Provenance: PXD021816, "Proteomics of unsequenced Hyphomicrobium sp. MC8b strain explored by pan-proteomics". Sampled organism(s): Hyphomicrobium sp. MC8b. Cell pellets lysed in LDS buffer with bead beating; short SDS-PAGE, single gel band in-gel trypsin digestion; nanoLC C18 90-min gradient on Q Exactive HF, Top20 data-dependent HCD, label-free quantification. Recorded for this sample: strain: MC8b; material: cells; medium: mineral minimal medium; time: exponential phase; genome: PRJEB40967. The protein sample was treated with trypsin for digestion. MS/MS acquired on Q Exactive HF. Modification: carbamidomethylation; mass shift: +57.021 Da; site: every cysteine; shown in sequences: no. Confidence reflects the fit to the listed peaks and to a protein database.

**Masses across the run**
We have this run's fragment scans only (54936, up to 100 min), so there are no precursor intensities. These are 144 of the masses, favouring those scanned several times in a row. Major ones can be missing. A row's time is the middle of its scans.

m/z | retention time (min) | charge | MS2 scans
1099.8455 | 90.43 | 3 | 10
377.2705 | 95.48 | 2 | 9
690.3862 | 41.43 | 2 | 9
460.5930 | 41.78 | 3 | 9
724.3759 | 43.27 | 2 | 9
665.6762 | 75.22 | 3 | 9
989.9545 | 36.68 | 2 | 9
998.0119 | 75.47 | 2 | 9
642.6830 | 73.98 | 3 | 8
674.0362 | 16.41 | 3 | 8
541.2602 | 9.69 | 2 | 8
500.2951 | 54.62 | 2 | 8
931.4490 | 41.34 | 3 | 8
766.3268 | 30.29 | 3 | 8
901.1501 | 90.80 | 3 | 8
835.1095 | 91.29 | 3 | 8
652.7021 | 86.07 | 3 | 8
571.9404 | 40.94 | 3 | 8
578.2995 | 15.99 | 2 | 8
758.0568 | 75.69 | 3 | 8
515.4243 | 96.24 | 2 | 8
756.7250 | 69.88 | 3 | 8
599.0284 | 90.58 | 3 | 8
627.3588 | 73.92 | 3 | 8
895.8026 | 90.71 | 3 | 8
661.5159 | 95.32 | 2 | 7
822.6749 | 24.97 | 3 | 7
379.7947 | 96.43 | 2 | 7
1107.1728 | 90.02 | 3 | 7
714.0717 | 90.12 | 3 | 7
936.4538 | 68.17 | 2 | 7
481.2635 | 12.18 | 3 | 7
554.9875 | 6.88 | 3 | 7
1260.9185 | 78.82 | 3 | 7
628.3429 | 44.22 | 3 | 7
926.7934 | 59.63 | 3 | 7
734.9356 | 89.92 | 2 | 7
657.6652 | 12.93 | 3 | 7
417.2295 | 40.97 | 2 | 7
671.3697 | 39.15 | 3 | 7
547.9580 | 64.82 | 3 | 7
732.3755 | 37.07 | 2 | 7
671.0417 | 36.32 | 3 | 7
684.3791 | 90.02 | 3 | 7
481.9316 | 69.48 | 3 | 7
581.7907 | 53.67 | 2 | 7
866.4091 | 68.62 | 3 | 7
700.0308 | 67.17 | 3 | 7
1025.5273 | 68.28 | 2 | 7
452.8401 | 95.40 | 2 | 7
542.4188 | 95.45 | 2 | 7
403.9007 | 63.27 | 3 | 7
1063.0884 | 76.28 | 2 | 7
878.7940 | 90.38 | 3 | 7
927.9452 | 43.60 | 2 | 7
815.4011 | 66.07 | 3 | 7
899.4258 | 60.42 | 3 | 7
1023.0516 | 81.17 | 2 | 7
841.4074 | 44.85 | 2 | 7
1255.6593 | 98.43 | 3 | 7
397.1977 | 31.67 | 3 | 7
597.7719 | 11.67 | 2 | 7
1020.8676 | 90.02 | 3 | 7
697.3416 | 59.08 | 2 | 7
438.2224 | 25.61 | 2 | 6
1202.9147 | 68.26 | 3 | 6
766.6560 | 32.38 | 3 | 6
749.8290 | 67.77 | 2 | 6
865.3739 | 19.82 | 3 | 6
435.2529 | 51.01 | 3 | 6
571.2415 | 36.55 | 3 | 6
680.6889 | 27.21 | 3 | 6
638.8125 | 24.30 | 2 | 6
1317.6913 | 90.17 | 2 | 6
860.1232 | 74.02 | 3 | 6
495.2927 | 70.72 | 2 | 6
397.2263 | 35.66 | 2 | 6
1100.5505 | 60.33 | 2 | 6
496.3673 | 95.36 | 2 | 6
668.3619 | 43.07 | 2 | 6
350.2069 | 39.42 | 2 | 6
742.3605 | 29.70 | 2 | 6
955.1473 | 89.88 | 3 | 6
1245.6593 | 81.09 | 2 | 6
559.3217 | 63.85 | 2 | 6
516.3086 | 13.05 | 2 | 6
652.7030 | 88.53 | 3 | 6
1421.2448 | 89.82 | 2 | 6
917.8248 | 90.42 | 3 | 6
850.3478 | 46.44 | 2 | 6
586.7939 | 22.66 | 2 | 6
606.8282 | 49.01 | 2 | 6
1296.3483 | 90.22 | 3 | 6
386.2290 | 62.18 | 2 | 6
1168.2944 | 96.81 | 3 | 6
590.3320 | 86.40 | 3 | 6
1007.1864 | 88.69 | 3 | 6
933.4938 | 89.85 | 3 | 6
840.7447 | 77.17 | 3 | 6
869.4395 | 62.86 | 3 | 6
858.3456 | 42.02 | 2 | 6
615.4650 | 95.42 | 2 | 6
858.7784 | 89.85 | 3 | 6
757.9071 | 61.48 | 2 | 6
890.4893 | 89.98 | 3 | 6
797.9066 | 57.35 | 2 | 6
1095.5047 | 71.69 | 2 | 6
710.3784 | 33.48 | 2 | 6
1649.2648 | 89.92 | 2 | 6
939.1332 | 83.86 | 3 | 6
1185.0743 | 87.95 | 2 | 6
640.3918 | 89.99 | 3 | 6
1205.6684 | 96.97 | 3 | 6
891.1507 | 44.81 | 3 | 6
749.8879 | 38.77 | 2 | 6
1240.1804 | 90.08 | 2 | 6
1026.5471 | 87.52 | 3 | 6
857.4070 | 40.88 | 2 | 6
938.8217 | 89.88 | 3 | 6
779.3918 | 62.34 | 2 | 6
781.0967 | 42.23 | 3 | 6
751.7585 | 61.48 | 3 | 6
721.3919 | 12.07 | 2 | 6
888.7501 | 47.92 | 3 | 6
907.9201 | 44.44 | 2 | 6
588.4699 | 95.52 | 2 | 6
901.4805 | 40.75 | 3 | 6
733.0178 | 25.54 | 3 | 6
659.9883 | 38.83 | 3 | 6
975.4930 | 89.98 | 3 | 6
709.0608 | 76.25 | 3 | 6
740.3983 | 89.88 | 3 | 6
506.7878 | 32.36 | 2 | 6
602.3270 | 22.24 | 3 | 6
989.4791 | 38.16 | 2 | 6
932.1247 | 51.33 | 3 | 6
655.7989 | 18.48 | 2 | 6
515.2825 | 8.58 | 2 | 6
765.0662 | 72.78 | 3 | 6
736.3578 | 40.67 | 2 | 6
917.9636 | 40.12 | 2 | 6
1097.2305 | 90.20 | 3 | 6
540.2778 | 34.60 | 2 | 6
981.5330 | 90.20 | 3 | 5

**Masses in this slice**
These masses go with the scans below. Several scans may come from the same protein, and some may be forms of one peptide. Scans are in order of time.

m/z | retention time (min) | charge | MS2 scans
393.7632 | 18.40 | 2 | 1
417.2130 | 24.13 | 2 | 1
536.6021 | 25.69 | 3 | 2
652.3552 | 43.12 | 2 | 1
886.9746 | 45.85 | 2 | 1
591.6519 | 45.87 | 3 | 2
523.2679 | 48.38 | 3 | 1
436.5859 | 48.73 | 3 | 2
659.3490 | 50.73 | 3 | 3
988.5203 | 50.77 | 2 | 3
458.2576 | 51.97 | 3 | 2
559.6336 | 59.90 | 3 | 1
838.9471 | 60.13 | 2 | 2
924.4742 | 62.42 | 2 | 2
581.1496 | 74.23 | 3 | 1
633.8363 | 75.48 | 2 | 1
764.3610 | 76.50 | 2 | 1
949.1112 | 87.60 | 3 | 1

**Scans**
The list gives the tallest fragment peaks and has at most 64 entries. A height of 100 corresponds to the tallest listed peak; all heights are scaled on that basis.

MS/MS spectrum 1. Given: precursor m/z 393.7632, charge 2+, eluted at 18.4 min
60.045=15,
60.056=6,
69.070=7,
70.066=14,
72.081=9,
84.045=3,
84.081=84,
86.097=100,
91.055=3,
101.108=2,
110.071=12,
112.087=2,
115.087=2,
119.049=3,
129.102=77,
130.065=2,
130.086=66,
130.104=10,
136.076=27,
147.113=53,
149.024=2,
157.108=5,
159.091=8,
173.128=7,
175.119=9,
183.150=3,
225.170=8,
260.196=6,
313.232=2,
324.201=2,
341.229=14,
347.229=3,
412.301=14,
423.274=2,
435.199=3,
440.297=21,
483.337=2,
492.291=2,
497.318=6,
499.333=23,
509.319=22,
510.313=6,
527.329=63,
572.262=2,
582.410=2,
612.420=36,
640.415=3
Sequences that fit:
1. RIAVSIK	0.95
Ion assignments: 147.113 = y1, 260.196 = y2, 347.229 = y3, 341.229 = b3, 440.297 = b4, 527.329 = b5, 640.415 = b6, 129.102 = y1-H2O, 130.086 = y1-NH3, 324.201 = b3-NH3, 423.274 = b4-NH3, 509.319 = b5-H2O, 313.232 = a3, 412.301 = a4, 499.333 = a5, 612.420 = a6, 60.045 = immonium S, 72.081 = immonium V, 84.081 = immonium K-NH3, 86.097 = immonium L/I, 101.108 = immonium K, 112.087 = immonium R-NH3, 130.104 = y1-H2O+i

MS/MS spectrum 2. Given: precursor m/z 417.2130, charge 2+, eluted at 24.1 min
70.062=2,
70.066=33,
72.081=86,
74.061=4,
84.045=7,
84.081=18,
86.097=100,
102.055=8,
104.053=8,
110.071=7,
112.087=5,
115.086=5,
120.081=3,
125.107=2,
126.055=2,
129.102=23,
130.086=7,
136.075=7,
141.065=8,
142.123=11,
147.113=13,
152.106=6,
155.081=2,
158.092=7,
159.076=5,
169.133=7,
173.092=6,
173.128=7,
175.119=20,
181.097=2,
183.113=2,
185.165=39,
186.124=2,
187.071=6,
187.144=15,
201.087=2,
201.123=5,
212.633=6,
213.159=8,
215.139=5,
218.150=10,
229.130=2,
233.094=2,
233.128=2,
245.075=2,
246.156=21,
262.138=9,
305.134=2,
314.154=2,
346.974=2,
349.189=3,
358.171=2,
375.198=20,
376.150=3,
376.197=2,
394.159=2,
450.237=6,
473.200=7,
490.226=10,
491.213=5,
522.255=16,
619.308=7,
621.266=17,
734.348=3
Sequences that fit:
1. VLMDEAR	0.99
Ion assignments: 175.119 = y1, 246.156 = y2, 375.198 = y3, 490.226 = y4, 621.266 = y5, 734.348 = y6, 213.159 = b2, 158.092 = y1-NH3, 229.130 = y2-NH3, 358.171 = y3-NH3, 473.200 = y4-NH3, 185.165 = a2, 173.092 = internal EA-CO, 201.087 = internal EA, 245.075 = internal DE, 72.081 = immonium V, 84.045 = immonium E-H2O, 86.097 = immonium L/I, 102.055 = immonium E, 104.053 = immonium M, 112.087 = immonium R-NH3

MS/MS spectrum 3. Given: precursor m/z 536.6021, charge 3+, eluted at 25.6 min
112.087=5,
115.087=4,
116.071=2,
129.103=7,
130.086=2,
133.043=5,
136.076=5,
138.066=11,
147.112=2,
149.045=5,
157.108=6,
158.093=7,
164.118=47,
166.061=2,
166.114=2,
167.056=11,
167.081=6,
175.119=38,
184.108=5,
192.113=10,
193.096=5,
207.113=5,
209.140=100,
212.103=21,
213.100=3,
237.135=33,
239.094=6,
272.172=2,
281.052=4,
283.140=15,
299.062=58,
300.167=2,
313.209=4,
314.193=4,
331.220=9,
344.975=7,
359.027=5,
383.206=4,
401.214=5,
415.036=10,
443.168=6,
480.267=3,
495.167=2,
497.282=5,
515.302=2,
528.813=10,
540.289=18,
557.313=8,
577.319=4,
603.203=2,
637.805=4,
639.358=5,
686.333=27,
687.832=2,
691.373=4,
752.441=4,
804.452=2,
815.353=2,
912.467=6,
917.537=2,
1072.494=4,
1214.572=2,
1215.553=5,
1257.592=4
Sequences that fit:
1. HVPNACCLVPERR	0.90
Ion assignments: 175.119 = y1, 331.220 = y2, 166.114 = y2^2, 557.313 = y4, 637.805 = y10^2, 686.333 = y11^2, 237.135 = b2, 157.108 = y1-H2O, 158.093 = y1-NH3, 313.209 = y2-H2O, 314.193 = y2-NH3, 540.289 = y4-NH3, 639.358 = y5-NH3, 752.441 = y6-NH3, 912.467 = y7-NH3, 1072.494 = y8-NH3, 1257.592 = y10-NH3, 209.140 = a2, 184.108 = internal PN-CO, 212.103 = internal PN, 283.140 = internal PNA, 383.206 = internal PER, 443.168 = internal PNAC, 603.203 = internal PNACC, 112.087 = immonium R-NH3, 133.043 = immonium C(cam)

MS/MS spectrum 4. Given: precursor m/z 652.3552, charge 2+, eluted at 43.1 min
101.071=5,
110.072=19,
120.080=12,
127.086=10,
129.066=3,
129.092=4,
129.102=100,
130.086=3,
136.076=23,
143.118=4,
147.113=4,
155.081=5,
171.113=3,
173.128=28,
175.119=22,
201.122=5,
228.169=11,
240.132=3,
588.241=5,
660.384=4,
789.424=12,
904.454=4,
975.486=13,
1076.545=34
Sequences that fit: no reliable match

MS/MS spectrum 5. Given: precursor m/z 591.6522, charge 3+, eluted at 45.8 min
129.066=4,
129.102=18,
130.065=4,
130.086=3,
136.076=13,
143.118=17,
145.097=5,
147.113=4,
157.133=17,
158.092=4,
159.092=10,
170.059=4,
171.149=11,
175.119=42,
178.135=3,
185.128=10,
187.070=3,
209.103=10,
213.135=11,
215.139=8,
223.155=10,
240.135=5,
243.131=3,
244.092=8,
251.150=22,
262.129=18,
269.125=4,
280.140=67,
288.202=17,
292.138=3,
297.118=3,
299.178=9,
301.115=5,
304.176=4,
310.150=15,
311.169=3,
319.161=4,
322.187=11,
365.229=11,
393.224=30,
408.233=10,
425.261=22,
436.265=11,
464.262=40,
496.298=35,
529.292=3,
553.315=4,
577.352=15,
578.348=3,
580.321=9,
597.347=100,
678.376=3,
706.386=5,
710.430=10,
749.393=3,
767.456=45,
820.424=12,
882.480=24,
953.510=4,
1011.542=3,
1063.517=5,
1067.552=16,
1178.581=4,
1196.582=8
Sequences that fit:
1. AAHLAIEGGADGITAHLR	0.99
Ion assignments: 175.119 = y1, 288.202 = y2, 425.261 = y3, 213.135 = y3^2, 496.298 = y4, 597.347 = y5, 299.178 = y5^2, 710.430 = y6, 767.456 = y7, 882.480 = y8, 953.510 = y9, 1067.552 = y11, 280.140 = b3, 393.224 = b4, 464.262 = b5, 577.352 = b6, 706.386 = b7, 820.424 = b9, 1063.517 = b12, 158.092 = y1-NH3, 408.233 = y3-NH3, 580.321 = y5-NH3, 1178.581 = y12-H2O, 262.129 = b3-H2O, 365.229 = a4, 436.265 = a5, 129.066 = internal GA, 157.133 = internal LA-CO, 185.128 = internal LA, 187.070 = internal EG, 209.103 = internal AH, 215.139 = internal IT, 223.155 = internal HL-CO, 243.131 = internal IE, 244.092 = internal EGG, 251.150 = internal HL, 292.138 = internal TAH-H2O, 301.115 = internal GGAD, 310.150 = internal TAH, 322.187 = internal AHL

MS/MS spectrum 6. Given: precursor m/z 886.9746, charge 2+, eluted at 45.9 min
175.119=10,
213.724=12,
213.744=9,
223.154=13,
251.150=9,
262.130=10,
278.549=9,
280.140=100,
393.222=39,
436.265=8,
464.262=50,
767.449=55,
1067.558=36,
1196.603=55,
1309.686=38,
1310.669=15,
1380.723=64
Same neutral mass as scan 5, at another charge and at about the same time. Recurring here: that scan's b3, b4, b5, y1, y7 and y11.
Sequences that fit:
1. AAHLAIEGGADGITAHLR	0.90
Ion assignments: 175.119 = y1, 767.449 = y7, 1067.558 = y11, 1196.603 = y12, 1309.686 = y13, 1380.723 = y14, 280.140 = b3, 393.222 = b4, 464.262 = b5, 262.130 = b3-H2O, 436.265 = a5, 223.154 = internal HL-CO, 251.150 = internal HL

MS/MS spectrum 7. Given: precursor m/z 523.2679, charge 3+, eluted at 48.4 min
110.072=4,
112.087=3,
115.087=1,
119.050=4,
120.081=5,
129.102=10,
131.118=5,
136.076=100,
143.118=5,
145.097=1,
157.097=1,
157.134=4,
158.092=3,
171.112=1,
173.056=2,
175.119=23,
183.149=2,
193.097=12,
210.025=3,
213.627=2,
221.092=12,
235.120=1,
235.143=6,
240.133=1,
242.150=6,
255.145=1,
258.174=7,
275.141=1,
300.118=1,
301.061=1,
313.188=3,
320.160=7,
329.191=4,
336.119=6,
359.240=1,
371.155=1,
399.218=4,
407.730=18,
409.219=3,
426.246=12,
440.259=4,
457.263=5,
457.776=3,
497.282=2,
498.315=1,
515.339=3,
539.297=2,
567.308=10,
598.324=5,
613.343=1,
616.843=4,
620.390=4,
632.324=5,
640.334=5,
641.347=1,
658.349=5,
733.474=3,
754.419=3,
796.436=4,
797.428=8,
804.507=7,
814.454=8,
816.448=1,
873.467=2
Sequences that fit:
1. DGYVGYVPSDALRR	0.99
Ion assignments: 175.119 = y1, 515.339 = y4, 258.174 = y4^2, 814.454 = y7, 407.730 = y7^2, 457.263 = y8^2, 567.308 = y10^2, 616.843 = y11^2, 173.056 = b2, 336.119 = b3, 158.092 = y1-NH3, 498.315 = y4-NH3, 613.343 = y5-NH3, 796.436 = y7-H2O, 797.428 = y7-NH3, 399.218 = y7-NH3^2, 129.102 = internal VG-CO, 157.097 = internal VG, 193.097 = internal GY-CO, 221.092 = internal GY, 300.118 = internal PSD, 320.160 = internal GYV, 371.155 = internal PSDA, 112.087 = immonium R-NH3, 136.076 = immonium Y
Likely also present: KPMAGFIAGVTAPPGR (3+), giving 329.191 = y3, 426.246 = y4, 497.282 = y5, 632.324 = b6, 754.419 = y8, 816.448 = b8, 873.467 = b9

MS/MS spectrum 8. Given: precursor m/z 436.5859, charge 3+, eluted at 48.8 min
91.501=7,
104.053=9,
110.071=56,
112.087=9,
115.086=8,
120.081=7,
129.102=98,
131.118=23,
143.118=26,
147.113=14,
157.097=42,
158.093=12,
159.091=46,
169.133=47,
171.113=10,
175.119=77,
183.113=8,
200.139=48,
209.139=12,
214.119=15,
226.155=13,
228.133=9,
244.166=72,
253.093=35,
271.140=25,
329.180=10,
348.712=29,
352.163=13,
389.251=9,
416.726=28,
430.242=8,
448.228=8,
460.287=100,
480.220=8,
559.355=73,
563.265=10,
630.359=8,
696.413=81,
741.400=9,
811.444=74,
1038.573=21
Sequences that fit:
1. LGVNIDHVATLR	0.99
Ion assignments: 175.119 = y1, 389.251 = y3, 460.287 = y4, 559.355 = y5, 696.413 = y6, 348.712 = y6^2, 811.444 = y7, 1038.573 = y9, 171.113 = b2, 158.093 = y1-NH3, 143.118 = a2, 129.102 = internal GV-CO, 157.097 = internal GV, 200.139 = internal NI-CO, 214.119 = internal VN, 228.133 = internal NI, 253.093 = internal DH, 271.140 = internal GVN, 352.163 = internal DHV, 480.220 = internal NIDH, 110.071 = immonium H, 112.087 = immonium R-NH3

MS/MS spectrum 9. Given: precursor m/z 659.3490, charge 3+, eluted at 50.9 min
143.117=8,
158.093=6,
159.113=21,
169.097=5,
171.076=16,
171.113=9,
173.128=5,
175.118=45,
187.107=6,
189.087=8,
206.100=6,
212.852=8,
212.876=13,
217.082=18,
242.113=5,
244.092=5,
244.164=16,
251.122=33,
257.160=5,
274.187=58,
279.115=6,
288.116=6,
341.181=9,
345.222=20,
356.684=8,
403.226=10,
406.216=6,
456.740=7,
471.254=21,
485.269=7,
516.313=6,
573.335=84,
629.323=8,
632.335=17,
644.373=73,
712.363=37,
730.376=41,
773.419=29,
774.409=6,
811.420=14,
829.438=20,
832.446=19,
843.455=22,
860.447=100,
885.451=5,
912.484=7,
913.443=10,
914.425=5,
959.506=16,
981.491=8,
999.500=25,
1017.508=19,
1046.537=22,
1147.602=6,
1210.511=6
Sequences that fit: unknown

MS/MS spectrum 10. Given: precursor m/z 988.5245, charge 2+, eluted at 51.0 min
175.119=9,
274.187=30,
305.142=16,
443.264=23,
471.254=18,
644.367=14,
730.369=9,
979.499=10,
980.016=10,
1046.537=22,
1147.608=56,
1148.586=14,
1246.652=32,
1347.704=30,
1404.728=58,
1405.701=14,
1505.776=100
Sequences that fit: not identified

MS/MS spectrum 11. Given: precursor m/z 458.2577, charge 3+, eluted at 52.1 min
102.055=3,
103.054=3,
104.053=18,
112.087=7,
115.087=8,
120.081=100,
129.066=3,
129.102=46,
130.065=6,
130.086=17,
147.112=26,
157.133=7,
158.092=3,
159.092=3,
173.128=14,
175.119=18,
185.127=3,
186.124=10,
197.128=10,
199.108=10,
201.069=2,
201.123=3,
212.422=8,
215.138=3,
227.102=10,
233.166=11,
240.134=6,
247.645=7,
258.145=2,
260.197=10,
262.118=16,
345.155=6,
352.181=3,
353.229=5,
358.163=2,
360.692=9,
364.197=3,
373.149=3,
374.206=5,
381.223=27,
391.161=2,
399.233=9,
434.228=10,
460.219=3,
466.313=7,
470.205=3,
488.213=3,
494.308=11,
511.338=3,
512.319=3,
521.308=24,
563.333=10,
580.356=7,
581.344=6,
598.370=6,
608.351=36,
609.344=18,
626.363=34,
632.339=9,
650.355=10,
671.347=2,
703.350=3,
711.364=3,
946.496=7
Sequences that fit: unknown

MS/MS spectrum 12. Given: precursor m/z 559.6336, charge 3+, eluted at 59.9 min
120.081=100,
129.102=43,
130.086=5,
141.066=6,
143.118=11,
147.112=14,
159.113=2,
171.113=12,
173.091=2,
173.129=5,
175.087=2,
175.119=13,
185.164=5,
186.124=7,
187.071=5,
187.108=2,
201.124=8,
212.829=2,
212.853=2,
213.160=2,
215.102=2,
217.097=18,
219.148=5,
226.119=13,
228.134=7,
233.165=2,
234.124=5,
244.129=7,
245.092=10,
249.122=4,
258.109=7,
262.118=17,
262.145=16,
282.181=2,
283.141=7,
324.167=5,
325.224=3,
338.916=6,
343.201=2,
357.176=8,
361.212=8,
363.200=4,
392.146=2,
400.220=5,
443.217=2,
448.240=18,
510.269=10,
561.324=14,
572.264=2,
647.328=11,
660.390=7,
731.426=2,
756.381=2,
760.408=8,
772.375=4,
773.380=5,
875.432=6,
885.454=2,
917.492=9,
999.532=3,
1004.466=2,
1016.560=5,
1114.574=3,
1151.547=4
Sequences that fit:
1. FNVGDKVDAAVISVDK	0.99
Ion assignments: 147.112 = y1, 361.212 = y3, 448.240 = y4, 561.324 = y5, 660.390 = y6, 731.426 = y7, 917.492 = y9, 1016.560 = y10, 262.118 = b2, 760.408 = b7, 875.432 = b8, 129.102 = y1-H2O, 130.086 = y1-NH3, 244.129 = y2-H2O, 343.201 = y3-H2O, 999.532 = y10-NH3, 245.092 = b2-NH3, 234.124 = a2, 143.118 = internal AV-CO, 159.113 = internal SV-CO, 171.113 = internal AV, 173.129 = internal IS-CO, 185.164 = internal VI-CO, 187.071 = internal DA, 187.108 = internal SV, 201.124 = internal IS, 213.160 = internal VI, 215.102 = internal VD, 258.109 = internal DAA, 357.176 = internal VDAA, 400.220 = internal VGDK, 120.081 = immonium F

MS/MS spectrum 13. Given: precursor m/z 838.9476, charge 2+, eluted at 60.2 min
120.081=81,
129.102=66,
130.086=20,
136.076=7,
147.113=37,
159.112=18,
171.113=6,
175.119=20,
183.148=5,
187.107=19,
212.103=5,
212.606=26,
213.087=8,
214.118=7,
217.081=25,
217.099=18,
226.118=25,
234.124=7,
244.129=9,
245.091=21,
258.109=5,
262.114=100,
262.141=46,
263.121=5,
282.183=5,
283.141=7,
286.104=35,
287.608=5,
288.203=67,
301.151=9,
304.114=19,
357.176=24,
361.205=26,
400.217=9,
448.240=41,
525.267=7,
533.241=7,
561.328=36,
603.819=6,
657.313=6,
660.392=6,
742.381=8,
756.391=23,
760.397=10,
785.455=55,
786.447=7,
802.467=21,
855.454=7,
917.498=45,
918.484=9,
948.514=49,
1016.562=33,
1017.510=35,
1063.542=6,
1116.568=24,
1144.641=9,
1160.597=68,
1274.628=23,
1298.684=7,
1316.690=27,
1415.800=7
The same neutral mass as scan 12, in a different charge state and at about the same time. Shared peaks include scan 12's b7, y1, y3, y4, y5, y6, y9 and y10.
Sequences that fit:
1. FNVGDKVDAAVISVDK	0.99
Ion assignments: 147.113 = y1, 262.141 = y2, 361.205 = y3, 448.240 = y4, 561.328 = y5, 660.392 = y6, 802.467 = y8, 917.498 = y9, 1016.562 = y10, 1144.641 = y11, 1415.800 = y14, 262.114 = b2, 533.241 = b5, 760.397 = b7, 1017.510 = b10, 1116.568 = b11, 1316.690 = b13, 129.102 = y1-H2O, 130.086 = y1-NH3, 244.129 = y2-H2O, 785.455 = y8-NH3, 245.091 = b2-NH3, 742.381 = b7-H2O, 1298.684 = b13-H2O, 234.124 = a2, 159.112 = internal SV-CO, 171.113 = internal AV, 187.107 = internal SV, 214.118 = internal NV, 258.109 = internal DAA, 301.151 = internal GDK, 357.176 = internal VDAA, 400.217 = internal VGDK, 120.081 = immonium F

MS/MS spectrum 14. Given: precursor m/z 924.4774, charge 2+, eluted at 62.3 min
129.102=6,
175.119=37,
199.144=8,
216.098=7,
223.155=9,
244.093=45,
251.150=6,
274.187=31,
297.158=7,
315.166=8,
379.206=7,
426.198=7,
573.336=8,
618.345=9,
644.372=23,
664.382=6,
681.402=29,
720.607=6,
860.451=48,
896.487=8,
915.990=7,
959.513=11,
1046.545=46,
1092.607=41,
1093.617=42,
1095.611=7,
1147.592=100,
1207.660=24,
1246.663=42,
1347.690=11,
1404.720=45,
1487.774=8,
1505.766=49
Sequences that fit: no confident match

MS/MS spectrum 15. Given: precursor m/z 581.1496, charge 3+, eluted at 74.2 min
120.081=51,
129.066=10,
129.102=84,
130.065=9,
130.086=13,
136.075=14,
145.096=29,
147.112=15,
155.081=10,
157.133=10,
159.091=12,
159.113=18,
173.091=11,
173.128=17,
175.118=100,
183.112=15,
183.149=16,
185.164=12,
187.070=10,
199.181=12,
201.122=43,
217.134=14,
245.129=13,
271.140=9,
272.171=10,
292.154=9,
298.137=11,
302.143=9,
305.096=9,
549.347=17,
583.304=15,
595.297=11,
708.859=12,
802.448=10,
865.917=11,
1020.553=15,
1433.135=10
Sequences that fit: no peptide assigned

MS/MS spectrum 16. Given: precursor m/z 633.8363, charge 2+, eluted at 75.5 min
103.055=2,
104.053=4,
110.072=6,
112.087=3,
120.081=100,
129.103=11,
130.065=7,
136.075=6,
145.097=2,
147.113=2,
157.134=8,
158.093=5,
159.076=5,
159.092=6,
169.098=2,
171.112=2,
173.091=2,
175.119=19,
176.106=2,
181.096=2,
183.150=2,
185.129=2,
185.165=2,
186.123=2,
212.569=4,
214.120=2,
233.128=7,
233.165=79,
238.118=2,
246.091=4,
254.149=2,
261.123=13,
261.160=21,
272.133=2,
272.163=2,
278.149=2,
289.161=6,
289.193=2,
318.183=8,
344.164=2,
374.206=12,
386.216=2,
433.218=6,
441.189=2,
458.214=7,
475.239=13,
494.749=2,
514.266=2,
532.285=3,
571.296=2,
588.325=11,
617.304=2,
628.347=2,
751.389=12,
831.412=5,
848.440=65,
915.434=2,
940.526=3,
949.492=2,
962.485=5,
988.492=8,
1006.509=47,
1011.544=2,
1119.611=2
Sequences that fit:
1. FIGTPYLWGGR	0.99
Ion assignments: 175.119 = y1, 289.161 = y3, 475.239 = y4, 588.325 = y5, 751.389 = y6, 848.440 = y7, 949.492 = y8, 1006.509 = y9, 261.160 = b2, 318.183 = b3, 158.093 = y1-NH3, 272.133 = y3-NH3, 458.214 = y4-NH3, 571.296 = y5-NH3, 831.412 = y7-NH3, 988.492 = y9-H2O, 494.749 = y9-H2O^2, 233.165 = a2, 159.076 = internal GT, 171.112 = internal IG, 233.128 = internal PY-CO, 254.149 = internal IGT-H2O, 261.123 = internal PY, 272.163 = internal IGT, 374.206 = internal PYL, 617.304 = internal PYLWG, 112.087 = immonium R-NH3, 120.081 = immonium F, 136.075 = immonium Y, 159.092 = immonium W

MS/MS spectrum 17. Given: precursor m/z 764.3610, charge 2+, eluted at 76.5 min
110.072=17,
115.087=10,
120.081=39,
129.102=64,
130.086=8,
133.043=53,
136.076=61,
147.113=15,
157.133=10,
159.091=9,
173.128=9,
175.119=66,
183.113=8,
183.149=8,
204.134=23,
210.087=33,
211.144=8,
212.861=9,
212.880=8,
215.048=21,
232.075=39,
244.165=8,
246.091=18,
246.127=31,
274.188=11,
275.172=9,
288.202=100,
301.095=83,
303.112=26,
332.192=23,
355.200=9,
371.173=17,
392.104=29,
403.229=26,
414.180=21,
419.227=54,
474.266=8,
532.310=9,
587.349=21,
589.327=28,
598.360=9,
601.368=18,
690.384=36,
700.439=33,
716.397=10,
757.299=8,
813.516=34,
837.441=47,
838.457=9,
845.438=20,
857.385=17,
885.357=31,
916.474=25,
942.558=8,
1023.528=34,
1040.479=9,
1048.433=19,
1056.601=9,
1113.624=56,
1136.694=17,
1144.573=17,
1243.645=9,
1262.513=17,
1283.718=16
Sequences that fit:
1. ACCIWFTGLSGAGK	0.99
Ion assignments: 147.113 = y1, 204.134 = y2, 275.172 = y3, 332.192 = y4, 419.227 = y5, 532.310 = y6, 589.327 = y7, 690.384 = y8, 837.441 = y9, 1023.528 = y10, 232.075 = b2, 392.104 = b3, 129.102 = y1-H2O, 130.086 = y1-NH3, 120.081 = immonium F, 133.043 = immonium C(cam), 159.091 = immonium W
Likely also present: MNGLGNEIVVVDLR (2+), giving 175.119 = y1, 246.091 = b2, 288.202 = y2, 303.112 = b3, 403.229 = y3, 601.368 = y5, 700.439 = y6, 813.516 = y7, 942.558 = y8, 1056.601 = y9, 1113.624 = y10

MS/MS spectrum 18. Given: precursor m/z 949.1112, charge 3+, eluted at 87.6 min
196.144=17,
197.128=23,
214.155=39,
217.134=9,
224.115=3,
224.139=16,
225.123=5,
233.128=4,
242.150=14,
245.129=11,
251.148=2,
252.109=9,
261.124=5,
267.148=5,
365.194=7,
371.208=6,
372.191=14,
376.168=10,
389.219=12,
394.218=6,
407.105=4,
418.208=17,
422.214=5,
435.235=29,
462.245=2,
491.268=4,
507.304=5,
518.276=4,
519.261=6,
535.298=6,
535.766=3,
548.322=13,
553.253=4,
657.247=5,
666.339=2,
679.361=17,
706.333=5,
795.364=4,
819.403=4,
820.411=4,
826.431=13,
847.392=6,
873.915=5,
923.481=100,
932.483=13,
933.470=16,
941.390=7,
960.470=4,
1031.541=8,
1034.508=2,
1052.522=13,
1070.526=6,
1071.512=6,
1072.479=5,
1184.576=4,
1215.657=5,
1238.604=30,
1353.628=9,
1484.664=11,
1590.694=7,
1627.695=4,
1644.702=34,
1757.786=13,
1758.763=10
Sequences that fit:
1. QLFFMGINHICMDWEPFMLPYR	0.99
Ion assignments: 435.235 = y3, 548.322 = y4, 679.361 = y5, 826.431 = y6, 923.481 = y7, 462.245 = y7^2, 1052.522 = y8, 1238.604 = y9, 1353.628 = y10, 1484.664 = y11, 1644.702 = y12, 1757.786 = y13, 242.150 = b2, 389.219 = b3, 418.208 = y3-NH3, 1034.508 = y8-H2O, 224.139 = b2-H2O, 225.123 = b2-NH3, 371.208 = b3-H2O, 372.191 = b3-NH3, 518.276 = b4-H2O, 519.261 = b4-NH3, 706.333 = b6-H2O, 820.411 = b7-NH3, 933.470 = b8-H2O, 1070.526 = b9-H2O, 1071.512 = b9-NH3, 535.766 = b9-H2O^2, 1590.694 = b13-NH3, 795.364 = b13-H2O^2, 214.155 = a2, 217.134 = internal PF-CO, 224.115 = internal NH-CO, 233.128 = internal PY-CO, 245.129 = internal PF, 251.148 = internal HI, 252.109 = internal NH, 261.124 = internal PY, 365.194 = internal INH, 376.168 = internal PFM, 407.105 = internal CMD, 422.214 = internal GINH

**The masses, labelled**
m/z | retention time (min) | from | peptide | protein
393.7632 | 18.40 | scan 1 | RIAVSIK | 30S ribosomal protein S1 (A0A1I7MV01)
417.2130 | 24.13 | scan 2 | VLMDEAR | pdxJ
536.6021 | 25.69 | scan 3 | HVPNACCLVPERR | pdxJ
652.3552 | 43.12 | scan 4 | not assigned | -
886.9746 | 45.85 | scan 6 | AAHLAIEGGADGITAHLR | pdxJ
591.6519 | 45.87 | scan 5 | AAHLAIEGGADGITAHLR | pdxJ
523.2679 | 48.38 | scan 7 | DGYVGYVPSDALRR | NLP/P60 protein (N0B2X7)
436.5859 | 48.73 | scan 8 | LGVNIDHVATLR | pdxJ
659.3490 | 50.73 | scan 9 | not assigned | -
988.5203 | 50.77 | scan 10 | not assigned | -
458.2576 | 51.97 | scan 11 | not assigned | -
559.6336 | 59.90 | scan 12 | FNVGDKVDAAVISVDK | 30S ribosomal protein S1 (A0A1I7MV01)
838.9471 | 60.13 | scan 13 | FNVGDKVDAAVISVDK | 30S ribosomal protein S1 (A0A1I7MV01)
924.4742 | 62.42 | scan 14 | not assigned | -
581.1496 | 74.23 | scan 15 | not assigned | -
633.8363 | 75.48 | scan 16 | FIGTPYLWGGR | NLP/P60 protein (N0B2X7)
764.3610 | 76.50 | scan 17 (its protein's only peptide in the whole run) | ACCIWFTGLSGAGK | cysC (rests on one peptide)
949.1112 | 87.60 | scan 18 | QLFFMGINHICMDWEPFMLPYR | -

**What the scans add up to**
- Scans 1, 12 and 13: 2 peptides of 30S ribosomal protein S1 (SAMN04488557_0384, A0A1I7MV01, Hyphomicrobium facile). These scans cover residues 507-522 and 526-532 of its 573 residues.
- Scans 2, 3, 5, 6 and 8: 4 peptides of Pyridoxine 5'-phosphate synthase (pdxJ, A0A1I7N1T0, Hyphomicrobium facile). These scans cover residues 22-33, 46-63, 102-114 and 255-261 of its 270 residues.
- Scans 7 and 16: 2 peptides of NLP/P60 protein (HYPDE_24158, N0B2X7, Hyphomicrobium denitrificans). These scans cover residues 90-103 and 179-189 of its 297 residues.